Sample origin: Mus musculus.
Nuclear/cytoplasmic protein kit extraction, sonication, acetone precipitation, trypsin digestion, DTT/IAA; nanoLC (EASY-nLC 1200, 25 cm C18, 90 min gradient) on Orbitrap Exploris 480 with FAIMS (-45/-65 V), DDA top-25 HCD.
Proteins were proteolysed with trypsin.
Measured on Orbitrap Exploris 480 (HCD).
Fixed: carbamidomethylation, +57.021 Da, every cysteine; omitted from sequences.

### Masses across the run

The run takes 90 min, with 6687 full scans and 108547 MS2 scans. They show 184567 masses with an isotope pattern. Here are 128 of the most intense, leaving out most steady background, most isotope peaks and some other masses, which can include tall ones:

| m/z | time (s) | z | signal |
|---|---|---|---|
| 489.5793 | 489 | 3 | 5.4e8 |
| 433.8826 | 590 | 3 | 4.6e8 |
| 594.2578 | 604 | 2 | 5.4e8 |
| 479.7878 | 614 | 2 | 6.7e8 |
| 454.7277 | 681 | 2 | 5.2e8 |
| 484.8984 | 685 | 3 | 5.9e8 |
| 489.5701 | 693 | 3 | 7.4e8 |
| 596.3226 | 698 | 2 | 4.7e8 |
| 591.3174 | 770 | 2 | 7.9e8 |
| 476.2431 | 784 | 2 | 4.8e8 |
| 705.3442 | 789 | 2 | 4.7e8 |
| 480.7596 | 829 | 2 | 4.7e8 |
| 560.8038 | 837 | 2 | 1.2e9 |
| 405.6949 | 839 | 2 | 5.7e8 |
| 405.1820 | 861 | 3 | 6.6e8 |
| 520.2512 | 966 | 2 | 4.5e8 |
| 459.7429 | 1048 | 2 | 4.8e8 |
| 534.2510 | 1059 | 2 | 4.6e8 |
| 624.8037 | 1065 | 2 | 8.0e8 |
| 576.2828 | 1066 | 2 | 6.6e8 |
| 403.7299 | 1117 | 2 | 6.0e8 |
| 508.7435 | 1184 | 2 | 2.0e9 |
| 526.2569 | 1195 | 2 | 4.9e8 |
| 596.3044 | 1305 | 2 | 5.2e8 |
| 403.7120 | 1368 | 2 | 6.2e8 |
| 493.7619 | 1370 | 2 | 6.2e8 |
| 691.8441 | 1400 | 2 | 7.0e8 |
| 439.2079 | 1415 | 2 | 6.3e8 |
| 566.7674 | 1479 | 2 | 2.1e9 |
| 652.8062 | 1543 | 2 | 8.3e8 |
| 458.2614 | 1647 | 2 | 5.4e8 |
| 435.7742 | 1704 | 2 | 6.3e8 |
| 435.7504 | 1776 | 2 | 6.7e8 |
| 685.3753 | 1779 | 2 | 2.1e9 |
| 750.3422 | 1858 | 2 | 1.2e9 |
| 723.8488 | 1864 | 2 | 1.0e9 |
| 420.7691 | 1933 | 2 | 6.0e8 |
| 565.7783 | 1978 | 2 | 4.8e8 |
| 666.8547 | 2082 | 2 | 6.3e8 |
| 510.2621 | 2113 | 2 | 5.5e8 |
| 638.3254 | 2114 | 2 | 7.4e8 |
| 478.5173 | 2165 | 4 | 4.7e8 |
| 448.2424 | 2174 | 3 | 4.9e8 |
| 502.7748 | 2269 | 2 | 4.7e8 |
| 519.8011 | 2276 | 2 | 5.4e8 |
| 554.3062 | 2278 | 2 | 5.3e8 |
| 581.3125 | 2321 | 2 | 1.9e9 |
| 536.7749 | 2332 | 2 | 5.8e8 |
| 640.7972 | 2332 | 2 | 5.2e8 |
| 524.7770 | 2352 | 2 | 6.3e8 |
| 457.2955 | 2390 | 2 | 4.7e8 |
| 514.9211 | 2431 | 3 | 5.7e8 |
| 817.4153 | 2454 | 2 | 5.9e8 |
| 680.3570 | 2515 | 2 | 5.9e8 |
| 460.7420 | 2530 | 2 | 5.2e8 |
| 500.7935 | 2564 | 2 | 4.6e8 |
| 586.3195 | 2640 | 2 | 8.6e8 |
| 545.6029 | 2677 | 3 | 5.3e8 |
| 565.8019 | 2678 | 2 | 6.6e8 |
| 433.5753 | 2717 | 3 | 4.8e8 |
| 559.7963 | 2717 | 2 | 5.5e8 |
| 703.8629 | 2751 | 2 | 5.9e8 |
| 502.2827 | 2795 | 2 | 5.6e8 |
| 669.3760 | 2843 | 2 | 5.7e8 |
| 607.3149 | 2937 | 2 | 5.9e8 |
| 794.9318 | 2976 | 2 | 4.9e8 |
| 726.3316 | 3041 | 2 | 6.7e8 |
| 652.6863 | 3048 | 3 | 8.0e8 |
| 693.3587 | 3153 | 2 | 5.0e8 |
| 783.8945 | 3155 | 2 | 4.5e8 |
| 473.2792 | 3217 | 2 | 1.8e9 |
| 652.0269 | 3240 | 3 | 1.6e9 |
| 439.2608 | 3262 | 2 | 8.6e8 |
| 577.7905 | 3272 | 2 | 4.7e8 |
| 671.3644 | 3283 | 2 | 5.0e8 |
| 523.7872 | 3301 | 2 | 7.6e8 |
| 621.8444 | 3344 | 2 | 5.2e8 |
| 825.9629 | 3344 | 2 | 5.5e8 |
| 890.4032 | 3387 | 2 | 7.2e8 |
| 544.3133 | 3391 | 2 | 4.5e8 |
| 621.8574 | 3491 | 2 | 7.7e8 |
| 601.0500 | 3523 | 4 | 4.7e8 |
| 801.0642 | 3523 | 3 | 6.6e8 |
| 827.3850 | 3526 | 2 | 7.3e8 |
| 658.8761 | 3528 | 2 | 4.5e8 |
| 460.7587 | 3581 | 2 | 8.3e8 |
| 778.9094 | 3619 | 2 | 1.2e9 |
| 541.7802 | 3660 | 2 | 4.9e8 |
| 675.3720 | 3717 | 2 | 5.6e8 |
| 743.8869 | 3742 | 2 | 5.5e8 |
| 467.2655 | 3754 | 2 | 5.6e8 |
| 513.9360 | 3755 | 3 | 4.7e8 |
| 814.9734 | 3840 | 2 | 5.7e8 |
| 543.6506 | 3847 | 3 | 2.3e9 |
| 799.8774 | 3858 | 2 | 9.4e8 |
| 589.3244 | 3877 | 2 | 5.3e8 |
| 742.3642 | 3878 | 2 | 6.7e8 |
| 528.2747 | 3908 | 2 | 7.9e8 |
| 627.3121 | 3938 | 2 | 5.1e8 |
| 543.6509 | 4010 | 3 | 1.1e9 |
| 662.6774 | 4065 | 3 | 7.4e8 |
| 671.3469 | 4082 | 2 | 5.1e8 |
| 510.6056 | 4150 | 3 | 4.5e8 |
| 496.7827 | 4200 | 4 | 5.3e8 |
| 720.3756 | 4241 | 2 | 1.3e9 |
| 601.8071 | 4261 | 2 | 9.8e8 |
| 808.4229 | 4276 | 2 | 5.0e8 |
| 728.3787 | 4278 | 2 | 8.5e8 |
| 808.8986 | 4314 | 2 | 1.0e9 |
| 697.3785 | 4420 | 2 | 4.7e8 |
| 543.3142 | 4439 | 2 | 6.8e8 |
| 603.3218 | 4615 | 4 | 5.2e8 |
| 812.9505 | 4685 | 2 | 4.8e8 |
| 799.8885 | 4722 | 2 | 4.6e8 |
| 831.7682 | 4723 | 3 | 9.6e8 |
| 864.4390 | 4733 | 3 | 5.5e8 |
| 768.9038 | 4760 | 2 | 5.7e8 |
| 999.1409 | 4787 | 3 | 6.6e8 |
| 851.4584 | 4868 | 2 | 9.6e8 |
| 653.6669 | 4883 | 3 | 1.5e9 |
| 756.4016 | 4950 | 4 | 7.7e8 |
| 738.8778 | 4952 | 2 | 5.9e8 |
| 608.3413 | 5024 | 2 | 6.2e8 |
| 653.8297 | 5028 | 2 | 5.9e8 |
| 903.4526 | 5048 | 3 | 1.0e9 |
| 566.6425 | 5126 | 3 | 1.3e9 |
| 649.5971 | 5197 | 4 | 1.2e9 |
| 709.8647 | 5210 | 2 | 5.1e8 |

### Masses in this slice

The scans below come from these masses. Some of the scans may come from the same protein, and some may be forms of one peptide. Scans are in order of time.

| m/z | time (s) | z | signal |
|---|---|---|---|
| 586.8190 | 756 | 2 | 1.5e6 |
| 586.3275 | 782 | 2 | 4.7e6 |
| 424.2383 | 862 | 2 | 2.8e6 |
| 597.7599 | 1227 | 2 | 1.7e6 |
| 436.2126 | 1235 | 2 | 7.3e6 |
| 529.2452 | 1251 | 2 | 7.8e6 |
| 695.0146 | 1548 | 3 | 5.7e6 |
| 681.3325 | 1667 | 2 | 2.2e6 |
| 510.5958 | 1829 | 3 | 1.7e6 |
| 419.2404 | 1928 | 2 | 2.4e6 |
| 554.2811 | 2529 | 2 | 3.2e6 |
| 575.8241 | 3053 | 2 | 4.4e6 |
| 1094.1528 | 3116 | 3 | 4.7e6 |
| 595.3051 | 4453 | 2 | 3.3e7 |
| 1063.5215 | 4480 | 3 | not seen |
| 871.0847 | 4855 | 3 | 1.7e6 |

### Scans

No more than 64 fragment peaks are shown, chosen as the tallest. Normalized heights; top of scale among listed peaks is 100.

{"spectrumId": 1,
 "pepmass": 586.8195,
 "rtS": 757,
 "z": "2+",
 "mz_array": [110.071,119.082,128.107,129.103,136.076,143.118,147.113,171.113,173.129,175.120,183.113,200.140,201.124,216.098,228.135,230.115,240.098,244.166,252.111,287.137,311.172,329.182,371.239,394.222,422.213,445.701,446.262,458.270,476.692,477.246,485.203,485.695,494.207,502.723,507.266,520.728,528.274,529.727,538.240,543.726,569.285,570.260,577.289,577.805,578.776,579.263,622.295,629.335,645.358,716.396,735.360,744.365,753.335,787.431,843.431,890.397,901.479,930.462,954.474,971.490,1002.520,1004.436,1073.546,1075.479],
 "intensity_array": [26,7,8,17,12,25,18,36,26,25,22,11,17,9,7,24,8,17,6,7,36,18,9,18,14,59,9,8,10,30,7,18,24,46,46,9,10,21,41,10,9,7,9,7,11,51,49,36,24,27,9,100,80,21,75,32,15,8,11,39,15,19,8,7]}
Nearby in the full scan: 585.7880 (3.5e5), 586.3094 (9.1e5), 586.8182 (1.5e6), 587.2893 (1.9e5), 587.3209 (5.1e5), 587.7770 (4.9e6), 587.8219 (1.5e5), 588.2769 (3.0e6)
Peaks accounted for: y1 = 147.113 | y4 = 446.262 | y6 = 645.358 | y7 = 716.396 | y8 = 787.431 | y8^2 = 394.222 | y9 = 901.479 | y10 = 1002.520 | y11 = 1073.546 | b2 = 171.113 | b6 = 528.274 | y1-H2O = 129.103 | a2 = 143.118 | a3 = 244.166 | precursor-H2O^2 = 577.805
Proposed sequence: VATNAAAQN[+0.9840]AIK [0.95]

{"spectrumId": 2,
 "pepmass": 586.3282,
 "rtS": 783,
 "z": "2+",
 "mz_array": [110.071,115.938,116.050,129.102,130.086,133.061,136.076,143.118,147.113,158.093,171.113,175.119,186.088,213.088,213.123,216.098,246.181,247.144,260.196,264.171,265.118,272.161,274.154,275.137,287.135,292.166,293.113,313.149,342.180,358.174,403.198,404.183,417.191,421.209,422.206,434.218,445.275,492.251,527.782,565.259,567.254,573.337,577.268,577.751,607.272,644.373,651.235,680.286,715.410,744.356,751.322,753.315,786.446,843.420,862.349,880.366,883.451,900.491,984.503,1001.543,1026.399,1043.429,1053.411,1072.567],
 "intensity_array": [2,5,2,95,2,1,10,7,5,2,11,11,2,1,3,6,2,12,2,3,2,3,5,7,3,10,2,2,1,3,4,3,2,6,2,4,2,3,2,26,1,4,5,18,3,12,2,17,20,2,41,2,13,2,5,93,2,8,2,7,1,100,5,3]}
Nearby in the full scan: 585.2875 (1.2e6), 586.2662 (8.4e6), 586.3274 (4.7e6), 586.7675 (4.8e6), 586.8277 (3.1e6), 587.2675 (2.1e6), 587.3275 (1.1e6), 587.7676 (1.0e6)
Relative to scan 1, this peptide measures about 0.98 Da lighter. Recurring here: scan 1's b2 and y1. Moved by the same mass: that scan's y4 to 445.275, y6 to 644.373, y7 to 715.410, y8 to 786.446, y9 to 900.491.
Peaks accounted for: y1 = 147.113 | y2 = 260.196 | y4 = 445.275 | y5 = 573.337 | y6 = 644.373 | y7 = 715.410 | y8 = 786.446 | y9 = 900.491 | y10 = 1001.543 | y11 = 1072.567 | b2 = 171.113 | b3 = 272.161 | y1-H2O = 129.102 | y1-NH3 = 130.086 | y10-NH3 = 984.503 | y11-H2O^2 = 527.782 | a2 = 143.118
Proposed sequence: VATNAAAQNAIK [0.99]

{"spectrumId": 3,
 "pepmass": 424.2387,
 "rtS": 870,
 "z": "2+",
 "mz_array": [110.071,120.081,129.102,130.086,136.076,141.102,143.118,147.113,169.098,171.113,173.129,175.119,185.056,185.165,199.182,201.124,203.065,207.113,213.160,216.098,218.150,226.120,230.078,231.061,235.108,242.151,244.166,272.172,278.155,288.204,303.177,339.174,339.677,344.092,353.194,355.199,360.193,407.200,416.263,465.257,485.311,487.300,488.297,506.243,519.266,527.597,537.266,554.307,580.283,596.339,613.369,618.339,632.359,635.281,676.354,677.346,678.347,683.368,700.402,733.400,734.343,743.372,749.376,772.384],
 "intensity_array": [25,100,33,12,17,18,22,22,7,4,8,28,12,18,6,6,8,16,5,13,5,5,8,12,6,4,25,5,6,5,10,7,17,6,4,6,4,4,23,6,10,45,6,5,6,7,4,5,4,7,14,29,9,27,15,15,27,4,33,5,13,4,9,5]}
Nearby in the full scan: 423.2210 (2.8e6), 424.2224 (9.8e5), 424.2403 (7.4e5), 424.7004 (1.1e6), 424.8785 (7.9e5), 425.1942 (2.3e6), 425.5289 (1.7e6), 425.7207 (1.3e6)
Peaks accounted for: y1 = 147.113 | y2 = 244.166 | y4 = 485.311 | y5 = 613.369 | y6 = 700.402 | b2 = 235.108 | y1-H2O = 129.102 | y1-NH3 = 130.086 | y3-NH3 = 355.199 | y5-NH3 = 596.339 | y6-NH3 = 683.368 | a2 = 207.113 | immonium F = 120.081
Proposed sequence: FSQIQPK [0.99]

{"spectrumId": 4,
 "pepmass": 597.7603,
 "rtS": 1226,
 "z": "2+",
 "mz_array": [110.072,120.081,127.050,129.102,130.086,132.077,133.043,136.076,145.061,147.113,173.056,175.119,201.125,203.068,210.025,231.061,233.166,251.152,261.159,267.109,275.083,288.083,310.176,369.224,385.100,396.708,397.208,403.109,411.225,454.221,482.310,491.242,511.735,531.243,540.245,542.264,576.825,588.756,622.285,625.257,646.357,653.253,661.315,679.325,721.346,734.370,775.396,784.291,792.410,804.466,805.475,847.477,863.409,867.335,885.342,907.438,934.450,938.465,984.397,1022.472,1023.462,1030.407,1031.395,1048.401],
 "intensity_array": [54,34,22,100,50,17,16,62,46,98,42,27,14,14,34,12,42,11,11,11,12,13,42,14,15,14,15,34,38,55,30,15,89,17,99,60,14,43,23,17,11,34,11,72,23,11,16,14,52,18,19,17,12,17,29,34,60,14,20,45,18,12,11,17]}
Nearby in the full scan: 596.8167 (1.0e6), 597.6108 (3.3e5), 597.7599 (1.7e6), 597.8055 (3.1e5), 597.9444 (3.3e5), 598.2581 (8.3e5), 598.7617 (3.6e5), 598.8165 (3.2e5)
Peaks accounted for: y1 = 147.113 | y2 = 310.176 | y3 = 411.225 | y4 = 542.264 | y5 = 679.325 | y6 = 792.410 | y6^2 = 396.708 | y7 = 907.438 | y7^2 = 454.221 | y8 = 1022.472 | y8^2 = 511.735 | y9^2 = 540.245 | b2 = 173.056 | b3 = 288.083 | b4 = 403.109 | b6 = 653.253 | b7 = 784.291 | b8 = 885.342 | b9 = 1048.401 | y1-H2O = 129.102 | y1-NH3 = 130.086 | y5-H2O = 661.315 | y9-H2O^2 = 531.243 | b4-H2O = 385.100 | b8-H2O = 867.335 | a2 = 145.061 | a6 = 625.257 | precursor-H2O^2 = 588.756 | internal-N[+0.9840]D-CO = 203.068 | internal-N[+0.9840]D = 231.061 | internal-LH = 251.152 | immonium H = 110.072 | immonium Y = 136.076
Proposed sequence: DGN[+0.9840]DLHMTYK [0.99]

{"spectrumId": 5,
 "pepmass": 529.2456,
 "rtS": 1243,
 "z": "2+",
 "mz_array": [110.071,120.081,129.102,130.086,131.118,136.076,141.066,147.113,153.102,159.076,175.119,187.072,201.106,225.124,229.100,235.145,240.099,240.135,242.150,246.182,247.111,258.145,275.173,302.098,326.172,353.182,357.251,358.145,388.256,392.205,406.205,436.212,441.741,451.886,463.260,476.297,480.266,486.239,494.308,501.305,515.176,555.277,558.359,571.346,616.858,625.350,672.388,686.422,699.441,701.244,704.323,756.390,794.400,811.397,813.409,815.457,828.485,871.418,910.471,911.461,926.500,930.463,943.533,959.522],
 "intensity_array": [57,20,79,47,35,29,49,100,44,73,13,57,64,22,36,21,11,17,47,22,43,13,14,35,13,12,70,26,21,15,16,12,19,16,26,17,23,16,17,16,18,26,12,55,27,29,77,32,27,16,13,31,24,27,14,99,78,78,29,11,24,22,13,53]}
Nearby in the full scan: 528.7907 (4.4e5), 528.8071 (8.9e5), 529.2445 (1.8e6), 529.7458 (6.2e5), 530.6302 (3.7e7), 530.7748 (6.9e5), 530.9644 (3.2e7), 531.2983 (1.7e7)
Peaks accounted for: y1 = 147.113 | y3 = 357.251 | y4 = 494.308 | y5 = 625.350 | y6 = 756.390 | y7 = 871.418 | y7^2 = 436.212 | b2 = 187.072 | b3 = 302.098 | b6 = 701.244 | y1-H2O = 129.102 | y1-NH3 = 130.086 | y4-H2O = 476.297 | a2 = 159.076 | internal-DMMH = 515.176 | immonium H = 110.071
Proposed sequence: GEDMMHPLK [0.99]

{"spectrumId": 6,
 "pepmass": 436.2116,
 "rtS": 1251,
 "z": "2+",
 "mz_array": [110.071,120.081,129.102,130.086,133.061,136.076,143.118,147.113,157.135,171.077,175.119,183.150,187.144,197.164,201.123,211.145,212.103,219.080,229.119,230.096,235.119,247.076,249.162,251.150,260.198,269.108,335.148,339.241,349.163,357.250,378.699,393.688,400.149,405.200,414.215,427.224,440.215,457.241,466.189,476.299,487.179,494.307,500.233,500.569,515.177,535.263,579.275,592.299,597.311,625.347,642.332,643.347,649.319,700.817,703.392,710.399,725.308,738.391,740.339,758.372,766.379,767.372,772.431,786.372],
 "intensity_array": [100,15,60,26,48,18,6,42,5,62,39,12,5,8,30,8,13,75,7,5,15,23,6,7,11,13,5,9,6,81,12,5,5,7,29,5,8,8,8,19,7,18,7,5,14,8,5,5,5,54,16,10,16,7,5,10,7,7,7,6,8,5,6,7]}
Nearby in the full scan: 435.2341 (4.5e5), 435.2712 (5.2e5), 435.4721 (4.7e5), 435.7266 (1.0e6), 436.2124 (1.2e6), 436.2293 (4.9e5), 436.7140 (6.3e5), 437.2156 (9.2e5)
Against scan 5, the neutral mass is about 186.07 Da lighter. Shared peaks include that scan's y1, y3, y4 and y5. Shifted by that mass: that scan's b6 to 515.177 (b4 here).
Peaks accounted for: y1 = 147.113 | y2 = 260.198 | y3 = 357.250 | y4 = 494.307 | y5 = 625.347 | y6^2 = 378.699 | b2 = 247.076 | b4 = 515.177 | b6 = 725.308 | y1-H2O = 129.102 | y1-NH3 = 130.086 | y3-H2O = 339.241 | y4-H2O = 476.299 | a2 = 219.080 | a4 = 487.179 | internal-PL-CO = 183.150 | internal-PL = 211.145 | internal-HP = 235.119 | internal-MH = 269.108 | internal-MMH = 400.149 | immonium H = 110.071
Proposed sequence: DMMHPLK [0.99]

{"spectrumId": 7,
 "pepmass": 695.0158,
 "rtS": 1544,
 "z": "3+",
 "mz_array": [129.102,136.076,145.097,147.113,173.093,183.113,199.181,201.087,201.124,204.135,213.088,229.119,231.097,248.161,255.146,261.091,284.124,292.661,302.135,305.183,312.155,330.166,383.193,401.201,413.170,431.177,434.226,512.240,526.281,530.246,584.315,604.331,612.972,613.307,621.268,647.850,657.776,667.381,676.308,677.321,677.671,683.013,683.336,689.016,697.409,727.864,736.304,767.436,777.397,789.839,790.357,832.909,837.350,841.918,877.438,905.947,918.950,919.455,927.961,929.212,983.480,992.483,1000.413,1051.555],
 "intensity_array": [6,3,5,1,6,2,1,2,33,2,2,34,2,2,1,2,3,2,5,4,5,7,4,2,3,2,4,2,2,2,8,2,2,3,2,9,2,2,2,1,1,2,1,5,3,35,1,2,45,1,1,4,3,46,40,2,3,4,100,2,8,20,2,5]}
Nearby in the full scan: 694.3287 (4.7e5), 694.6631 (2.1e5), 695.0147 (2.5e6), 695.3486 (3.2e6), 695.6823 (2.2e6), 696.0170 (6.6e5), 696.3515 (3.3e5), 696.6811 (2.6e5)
Peaks accounted for: y5 = 584.315 | y5^2 = 292.661 | y9 = 1051.555 | y9^2 = 526.281 | y10^2 = 604.331 | y11^2 = 647.850 | y12^2 = 727.864 | y13^2 = 777.397 | y14^2 = 841.918 | y15^2 = 877.438 | y16^2 = 927.961 | y17^2 = 992.483 | b2 = 229.119 | b3 = 330.166 | b4 = 401.201 | b5 = 530.246 | y2-NH3 = 255.146 | y14-H2O^2 = 832.909 | y16-H2O^2 = 918.950 | y16-NH3^2 = 919.455 | y17-H2O^2 = 983.480 | b3-H2O = 312.155 | b4-H2O = 383.193 | b5-H2O = 512.240 | a2 = 201.124 | precursor-H2O^3 = 689.016 | internal-TA-CO = 145.097 | internal-TA = 173.093 | internal-AE = 201.087 | internal-ET-H2O = 213.088 | internal-ET = 231.097 | internal-ETA-H2O = 284.124 | internal-ETA = 302.135 | internal-ETAE = 431.177
Proposed sequence: VETAEVCSRPQELPQSPR [0.99]
Probably mixed in: LLKPGEEPSEYTDEEDTK, charge 3, m/z 693.99; its peaks: y1 = 147.113 | y2 = 248.161 | y6 = 736.304 | b7 = 767.436 | y7 = 837.350 | y8 = 1000.413

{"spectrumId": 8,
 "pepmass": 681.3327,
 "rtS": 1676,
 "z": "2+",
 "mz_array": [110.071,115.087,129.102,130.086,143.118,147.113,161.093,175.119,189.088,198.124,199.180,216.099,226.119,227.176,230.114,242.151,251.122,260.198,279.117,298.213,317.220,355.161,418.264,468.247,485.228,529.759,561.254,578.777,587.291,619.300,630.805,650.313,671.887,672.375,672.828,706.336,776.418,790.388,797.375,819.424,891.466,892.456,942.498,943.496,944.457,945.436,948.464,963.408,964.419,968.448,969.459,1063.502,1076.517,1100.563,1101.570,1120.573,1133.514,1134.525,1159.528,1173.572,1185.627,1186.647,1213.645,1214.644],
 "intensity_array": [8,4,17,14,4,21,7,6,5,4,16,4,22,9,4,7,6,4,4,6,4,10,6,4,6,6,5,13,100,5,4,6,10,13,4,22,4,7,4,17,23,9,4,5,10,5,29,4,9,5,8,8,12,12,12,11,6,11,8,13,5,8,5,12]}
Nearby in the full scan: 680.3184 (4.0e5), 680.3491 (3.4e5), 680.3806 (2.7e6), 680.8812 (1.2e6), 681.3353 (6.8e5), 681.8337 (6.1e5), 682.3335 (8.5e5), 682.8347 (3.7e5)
Peaks accounted for: y1 = 175.119 | y5 = 619.300 | y6 = 706.336 | y7 = 819.424 | y8 = 948.464 | y9 = 1076.517 | y10 = 1173.572 | y10^2 = 587.291 | y11^2 = 630.805 | b2 = 189.088 | y9-H2O^2 = 529.759 | y10-NH3^2 = 578.777 | a2 = 161.093 | internal-PQE = 355.161 | internal-PQEL = 468.247
Proposed sequence: TSPQELSEEVSR [0.99]

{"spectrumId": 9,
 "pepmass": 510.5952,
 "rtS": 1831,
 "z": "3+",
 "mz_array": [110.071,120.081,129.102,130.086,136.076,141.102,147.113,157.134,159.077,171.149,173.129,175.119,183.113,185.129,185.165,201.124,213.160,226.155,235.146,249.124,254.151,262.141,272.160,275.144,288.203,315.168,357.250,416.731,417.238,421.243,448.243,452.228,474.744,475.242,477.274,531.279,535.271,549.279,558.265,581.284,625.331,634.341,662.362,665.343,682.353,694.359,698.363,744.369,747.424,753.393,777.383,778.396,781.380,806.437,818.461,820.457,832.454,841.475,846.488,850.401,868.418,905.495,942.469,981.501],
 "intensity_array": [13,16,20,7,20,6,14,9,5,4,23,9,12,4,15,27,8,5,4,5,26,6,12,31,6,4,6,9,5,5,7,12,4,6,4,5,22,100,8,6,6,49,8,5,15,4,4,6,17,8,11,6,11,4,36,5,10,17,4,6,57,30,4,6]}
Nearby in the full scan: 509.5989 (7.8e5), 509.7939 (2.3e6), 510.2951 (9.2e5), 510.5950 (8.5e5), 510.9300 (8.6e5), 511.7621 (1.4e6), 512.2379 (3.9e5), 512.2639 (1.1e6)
Peaks accounted for: y1 = 147.113 | y4 = 549.279 | y4^2 = 275.144 | y5 = 662.362 | y6 = 777.383 | b4^2 = 254.151 | y1-H2O = 129.102 | y1-NH3 = 130.086 | b7-NH3 = 850.401 | immonium H = 110.071
Proposed sequence: KLHQMNDLCLEK at M+1 [0.45]

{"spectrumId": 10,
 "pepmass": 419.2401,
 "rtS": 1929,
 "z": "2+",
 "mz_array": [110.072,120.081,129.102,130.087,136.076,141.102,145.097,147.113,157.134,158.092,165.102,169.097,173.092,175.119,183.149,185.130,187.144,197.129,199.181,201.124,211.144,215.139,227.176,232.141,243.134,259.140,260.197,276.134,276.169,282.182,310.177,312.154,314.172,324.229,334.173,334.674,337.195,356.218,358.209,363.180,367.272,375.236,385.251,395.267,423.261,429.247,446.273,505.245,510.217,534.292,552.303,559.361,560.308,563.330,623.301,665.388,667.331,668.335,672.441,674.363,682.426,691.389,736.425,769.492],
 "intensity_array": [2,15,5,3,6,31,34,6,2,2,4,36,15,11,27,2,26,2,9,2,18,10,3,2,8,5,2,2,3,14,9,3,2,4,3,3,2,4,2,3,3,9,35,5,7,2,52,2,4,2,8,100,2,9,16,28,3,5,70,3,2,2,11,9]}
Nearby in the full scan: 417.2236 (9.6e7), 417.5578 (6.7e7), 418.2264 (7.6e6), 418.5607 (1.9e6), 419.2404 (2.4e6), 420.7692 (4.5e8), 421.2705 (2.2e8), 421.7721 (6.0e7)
Peaks accounted for: y1 = 147.113 | y2 = 260.197 | y3 = 423.261 | y4 = 552.303 | y5 = 665.388 | b2 = 173.092 | y1-H2O = 129.102 | y1-NH3 = 130.087 | y4-H2O = 534.292 | a2 = 145.097 | immonium Y = 136.076
Proposed sequence: ATIEYIK [0.80]

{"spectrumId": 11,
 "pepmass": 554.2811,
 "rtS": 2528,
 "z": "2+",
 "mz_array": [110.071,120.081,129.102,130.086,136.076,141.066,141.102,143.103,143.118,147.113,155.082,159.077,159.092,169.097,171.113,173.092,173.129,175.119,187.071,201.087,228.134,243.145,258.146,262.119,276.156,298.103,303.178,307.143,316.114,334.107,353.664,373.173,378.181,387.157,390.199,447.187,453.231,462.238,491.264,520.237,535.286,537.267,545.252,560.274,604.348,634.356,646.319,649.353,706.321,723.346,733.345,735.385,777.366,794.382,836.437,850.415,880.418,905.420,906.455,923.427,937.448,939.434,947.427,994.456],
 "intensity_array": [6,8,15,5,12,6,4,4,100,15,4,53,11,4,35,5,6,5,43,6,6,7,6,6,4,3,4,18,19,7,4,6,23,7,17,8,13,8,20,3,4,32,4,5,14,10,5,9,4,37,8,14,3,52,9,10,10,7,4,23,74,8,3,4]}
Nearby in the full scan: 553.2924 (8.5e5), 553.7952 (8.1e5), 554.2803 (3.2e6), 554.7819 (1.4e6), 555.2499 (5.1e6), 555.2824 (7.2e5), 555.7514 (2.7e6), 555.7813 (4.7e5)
Peaks accounted for: y1 = 147.113 | y2 = 307.143 | y3 = 378.181 | y4 = 491.264 | y5 = 604.348 | y6 = 735.385 | y7 = 850.415 | y8 = 937.448 | b2 = 171.113 | b3 = 258.146 | b4 = 373.173 | y1-H2O = 129.102 | y1-NH3 = 130.086 | a2 = 143.118 | internal-SDM = 334.107 | internal-SDML = 447.187
Proposed sequence: AVSDMLIACK [0.99]

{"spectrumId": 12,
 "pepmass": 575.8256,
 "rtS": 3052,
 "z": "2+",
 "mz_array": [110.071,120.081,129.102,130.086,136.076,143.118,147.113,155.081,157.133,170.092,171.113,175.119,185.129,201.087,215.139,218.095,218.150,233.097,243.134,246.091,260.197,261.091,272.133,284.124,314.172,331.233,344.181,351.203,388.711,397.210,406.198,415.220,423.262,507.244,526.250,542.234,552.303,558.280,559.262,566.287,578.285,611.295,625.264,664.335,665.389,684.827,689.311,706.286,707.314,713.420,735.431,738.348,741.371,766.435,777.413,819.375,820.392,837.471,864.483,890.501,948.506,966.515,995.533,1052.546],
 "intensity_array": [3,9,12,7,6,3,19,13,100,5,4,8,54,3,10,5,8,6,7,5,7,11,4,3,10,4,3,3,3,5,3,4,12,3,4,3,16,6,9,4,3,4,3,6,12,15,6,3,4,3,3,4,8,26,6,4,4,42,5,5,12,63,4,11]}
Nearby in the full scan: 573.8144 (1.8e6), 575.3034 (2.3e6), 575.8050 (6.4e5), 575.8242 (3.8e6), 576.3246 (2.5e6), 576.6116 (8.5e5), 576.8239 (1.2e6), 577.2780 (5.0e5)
Peaks accounted for: y1 = 147.113 | y2 = 260.197 | y3 = 423.262 | y4 = 552.303 | y5 = 665.389 | y6 = 766.435 | y7 = 837.471 | y8 = 966.515 | b2 = 185.129 | b3 = 314.172 | y1-H2O = 129.102 | y1-NH3 = 130.086 | y8-H2O = 948.506 | a2 = 157.133 | internal-EA = 201.087 | internal-TI = 215.139 | internal-LE = 243.134 | internal-TIE = 344.181 | internal-IEY = 406.198 | internal-LEAT = 415.220 | internal-TIEY = 507.244 | immonium Y = 136.076
Proposed sequence: ALEATIEYIK [0.90]

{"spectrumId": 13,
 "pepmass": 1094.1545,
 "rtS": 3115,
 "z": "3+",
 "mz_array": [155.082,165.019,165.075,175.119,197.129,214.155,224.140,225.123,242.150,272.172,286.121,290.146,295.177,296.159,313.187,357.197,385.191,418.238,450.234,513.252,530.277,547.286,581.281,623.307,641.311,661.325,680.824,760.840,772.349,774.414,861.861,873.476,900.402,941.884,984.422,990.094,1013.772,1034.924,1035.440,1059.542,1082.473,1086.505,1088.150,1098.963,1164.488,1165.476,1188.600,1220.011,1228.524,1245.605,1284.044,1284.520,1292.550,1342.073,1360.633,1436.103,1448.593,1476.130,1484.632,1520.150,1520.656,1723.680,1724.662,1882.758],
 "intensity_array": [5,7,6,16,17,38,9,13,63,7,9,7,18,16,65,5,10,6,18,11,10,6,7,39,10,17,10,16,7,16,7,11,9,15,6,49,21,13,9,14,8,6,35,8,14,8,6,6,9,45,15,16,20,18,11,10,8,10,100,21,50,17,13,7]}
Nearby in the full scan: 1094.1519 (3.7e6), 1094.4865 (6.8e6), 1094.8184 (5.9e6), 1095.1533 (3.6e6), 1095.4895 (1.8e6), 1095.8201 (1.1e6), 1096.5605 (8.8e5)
Peaks accounted for: y1 = 175.119 | y2 = 290.146 | y3 = 418.238 | y4 = 547.286 | y5 = 661.325 | y6 = 774.414 | y7 = 873.476 | y9 = 1059.542 | y9^2 = 530.277 | y10 = 1188.600 | y11 = 1245.605 | y11^2 = 623.307 | y12 = 1360.633 | y12^2 = 680.824 | y13 = 1520.656 | y13^2 = 760.840 | y15^2 = 861.861 | y16 = 1882.758 | y16^2 = 941.884 | y18^2 = 1034.924 | y19^2 = 1098.963 | y20^2 = 1164.488 | y21^2 = 1228.524 | y22^2 = 1292.550 | y23^2 = 1342.073 | y25^2 = 1436.103 | y26^2 = 1484.632 | y26^3 = 990.094 | y27^2 = 1520.150 | y27^3 = 1013.772 | b2 = 242.150 | b3 = 313.187 | y21-NH3^2 = 1220.011 | y22-NH3^2 = 1284.044 | y26-NH3^2 = 1476.130 | b2-H2O = 224.140 | b2-NH3 = 225.123 | b3-H2O = 295.177 | b3-NH3 = 296.159 | b5-NH3 = 450.234 | b6-NH3 = 581.281 | a2 = 214.155 | precursor-H2O^3 = 1088.150 | internal-PG = 155.082 | internal-PGM = 286.121 | internal-PGMV = 385.191 | internal-PGMVQ = 513.252 | internal-PGMVQQ = 641.311
Proposed sequence: QLAPGMVQQMQSVCSDCN[+0.9840]GEGEVINEKDR [0.99]

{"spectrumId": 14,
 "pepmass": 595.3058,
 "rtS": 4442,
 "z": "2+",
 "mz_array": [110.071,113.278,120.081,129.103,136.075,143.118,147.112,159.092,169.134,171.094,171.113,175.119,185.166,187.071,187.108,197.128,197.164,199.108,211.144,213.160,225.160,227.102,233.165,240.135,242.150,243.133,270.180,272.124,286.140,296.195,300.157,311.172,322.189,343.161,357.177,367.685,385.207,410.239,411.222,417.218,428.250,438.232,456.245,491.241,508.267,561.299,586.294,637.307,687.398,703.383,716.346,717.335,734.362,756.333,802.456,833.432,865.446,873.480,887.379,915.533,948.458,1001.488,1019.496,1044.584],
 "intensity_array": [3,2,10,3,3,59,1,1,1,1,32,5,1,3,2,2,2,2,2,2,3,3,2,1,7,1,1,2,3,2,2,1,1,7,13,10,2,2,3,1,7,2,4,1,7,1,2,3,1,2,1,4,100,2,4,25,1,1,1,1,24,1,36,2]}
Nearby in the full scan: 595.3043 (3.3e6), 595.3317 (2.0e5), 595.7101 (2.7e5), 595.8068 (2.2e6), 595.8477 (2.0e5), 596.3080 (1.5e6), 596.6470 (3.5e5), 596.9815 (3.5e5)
Peaks accounted for: y1 = 175.119 | y2 = 322.189 | y3 = 508.267 | y4 = 637.307 | y5 = 734.362 | y5^2 = 367.685 | y6 = 833.432 | y6^2 = 417.218 | y7 = 948.458 | y8 = 1019.496 | b2 = 171.113 | b3 = 242.150 | b4 = 357.177 | b5 = 456.245 | y3-NH3 = 491.241 | y5-H2O = 716.346 | y5-NH3 = 717.335 | y8-H2O = 1001.488 | b5-H2O = 438.232 | a2 = 143.118 | a5 = 428.250 | precursor-H2O^2 = 586.294 | internal-VP-CO = 169.134 | internal-AD = 187.071 | internal-VP = 197.128 | internal-PE-CO = 199.108 | internal-PE = 227.102 | internal-ADV = 286.140 | internal-IAD = 300.157 | immonium F = 120.081 | immonium W = 159.092
Proposed sequence: GIADVPEWFR [0.99]

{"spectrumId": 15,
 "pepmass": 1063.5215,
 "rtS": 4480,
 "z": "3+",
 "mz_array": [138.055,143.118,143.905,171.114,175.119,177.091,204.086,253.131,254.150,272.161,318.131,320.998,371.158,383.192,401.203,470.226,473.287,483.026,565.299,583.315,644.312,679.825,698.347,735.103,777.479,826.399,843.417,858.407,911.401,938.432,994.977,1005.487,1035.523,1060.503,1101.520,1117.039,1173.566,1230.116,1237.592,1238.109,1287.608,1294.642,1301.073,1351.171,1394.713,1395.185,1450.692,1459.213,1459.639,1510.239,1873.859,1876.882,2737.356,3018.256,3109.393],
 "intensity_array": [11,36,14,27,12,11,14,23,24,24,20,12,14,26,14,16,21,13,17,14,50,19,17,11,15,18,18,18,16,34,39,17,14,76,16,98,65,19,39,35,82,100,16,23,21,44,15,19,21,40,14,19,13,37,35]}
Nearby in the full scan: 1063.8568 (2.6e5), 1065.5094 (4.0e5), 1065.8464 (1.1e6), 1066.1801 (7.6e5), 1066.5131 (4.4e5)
Peaks accounted for: y1 = 175.119 | y4 = 473.287 | y8 = 1005.487 | y11 = 1287.608 | y11^2 = 644.312 | y12^2 = 679.825 | y15^2 = 858.407 | y16^2 = 938.432 | y17^2 = 994.977 | y18^2 = 1060.503 | y19^2 = 1117.039 | y20^2 = 1173.566 | y21^2 = 1237.592 | y22^2 = 1294.642 | y23^2 = 1351.171 | y25^2 = 1459.213 | b2 = 171.114 | b3 = 272.161 | b4 = 401.203 | b8 = 843.417 | y25-NH3^2 = 1450.692 | b3-H2O = 254.150 | b4-H2O = 383.192 | b5-H2O = 470.226 | b6-H2O = 583.315 | b7-NH3 = 698.347 | b8-NH3 = 826.399 | a2 = 143.118 | internal-TES = 318.131
Proposed sequence: AVTESINQLIMLCTQQAPGQKECDNALR [0.99]

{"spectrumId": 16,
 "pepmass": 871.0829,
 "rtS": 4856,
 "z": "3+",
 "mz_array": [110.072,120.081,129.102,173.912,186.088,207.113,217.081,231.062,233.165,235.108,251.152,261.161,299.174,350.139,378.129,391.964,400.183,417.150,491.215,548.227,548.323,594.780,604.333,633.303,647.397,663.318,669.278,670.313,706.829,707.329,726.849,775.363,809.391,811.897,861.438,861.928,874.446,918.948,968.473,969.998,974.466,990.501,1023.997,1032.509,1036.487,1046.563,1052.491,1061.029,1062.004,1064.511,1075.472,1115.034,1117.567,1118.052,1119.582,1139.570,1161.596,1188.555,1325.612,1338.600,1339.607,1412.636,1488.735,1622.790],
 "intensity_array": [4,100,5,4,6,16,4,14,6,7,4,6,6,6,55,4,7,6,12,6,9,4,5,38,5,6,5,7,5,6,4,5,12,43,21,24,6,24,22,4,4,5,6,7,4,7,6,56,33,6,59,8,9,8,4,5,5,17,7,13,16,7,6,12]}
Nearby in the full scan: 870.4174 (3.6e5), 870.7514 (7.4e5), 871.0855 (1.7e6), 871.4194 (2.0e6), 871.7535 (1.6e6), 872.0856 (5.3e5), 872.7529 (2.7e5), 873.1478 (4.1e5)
Peaks accounted for: y5 = 633.303 | y9 = 1075.472 | y10 = 1188.555 | y10^2 = 594.780 | y11 = 1325.612 | y11^2 = 663.318 | y12 = 1412.636 | y12^2 = 706.829 | y14 = 1622.790 | y14^2 = 811.897 | y15^2 = 861.438 | y16^2 = 918.948 | y17^2 = 968.473 | y18^2 = 1032.509 | y19^2 = 1061.029 | y20^2 = 1117.567 | b2 = 231.062 | b3 = 378.129 | b4 = 491.215 | b5 = 548.227 | b7 = 775.363 | y18-NH3^2 = 1023.997 | y19-NH3^2 = 1052.491 | a3 = 350.139 | internal-GQ = 186.088 | internal-FL-CO = 233.165 | internal-HL = 251.152 | internal-FL = 261.161 | internal-LGQ = 299.174 | internal-GQVD = 400.183 | internal-PLSHL = 548.323 | immonium H = 110.072 | immonium F = 120.081 | y12^2 13C = 707.329
Proposed sequence: DDFLGQVDVPLSHLPTEDPTMER [0.99]

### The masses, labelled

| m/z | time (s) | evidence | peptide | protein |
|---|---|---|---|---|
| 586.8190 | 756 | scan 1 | VATNAAAQN[+0.9840]AIK | Tln2 |
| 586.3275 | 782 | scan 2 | VATNAAAQNAIK | Tln2 |
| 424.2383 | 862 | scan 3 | FSQIQPK | Aacs |
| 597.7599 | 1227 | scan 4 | DGN[+0.9840]DLHMTYK | Dnaja2 |
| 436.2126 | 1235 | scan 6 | DMMHPLK | Dnaja2 |
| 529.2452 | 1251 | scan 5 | GEDMMHPLK | Dnaja2 |
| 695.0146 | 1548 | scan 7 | VETAEVCSRPQELPQSPR | Mindy1 |
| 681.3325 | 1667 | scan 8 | TSPQELSEEVSR | Nedd4l |
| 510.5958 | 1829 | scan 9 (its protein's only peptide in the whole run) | KLHQMNDLCLEK at M+1 (only a guess) | Cfap44, if the peptide is right (rests on one peptide) |
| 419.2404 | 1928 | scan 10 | ATIEYIK (uncertain) | Tln2, if the peptide is right |
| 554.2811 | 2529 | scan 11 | AVSDMLIACK | Tln2 |
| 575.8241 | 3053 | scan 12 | ALEATIEYIK | Tln2 |
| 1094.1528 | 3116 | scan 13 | QLAPGMVQQMQSVCSDCN[+0.9840]GEGEVINEKDR | Dnaja2 |
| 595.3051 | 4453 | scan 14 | GIADVPEWFR | Aacs |
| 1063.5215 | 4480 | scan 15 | AVTESINQLIMLCTQQAPGQKECDNALR | Tln2 |
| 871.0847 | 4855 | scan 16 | DDFLGQVDVPLSHLPTEDPTMER | Nedd4l |

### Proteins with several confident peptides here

- Scans 1, 2, 11, 12 and 15: 4 peptides of Talin-2 (Tln2, Q71LX4). These scans cover residues 903-914, 1344-1371, 2057-2066 and 2123-2132 of its 2375 residues. Scan 10 may belong here too.
- Scans 3 and 14: 2 peptides of Acetoacetyl-CoA synthetase (Aacs, Q9D2R0). These scans cover residues 86-95 and 196-202 of its 672 residues.
- Scans 4, 5, 6 and 13: 4 peptides of DnaJ homolog subfamily A member 2 (Dnaja2, Q9QYJ0). These scans cover residues 113-121, 173-201 and 263-272 of its 412 residues.
- Scans 8 and 16: 2 peptides of E3 ubiquitin-protein ligase NEDD4-like (Nedd4l, Q8CFI0). These scans cover residues 130-152 and 331-342 of its 1004 residues.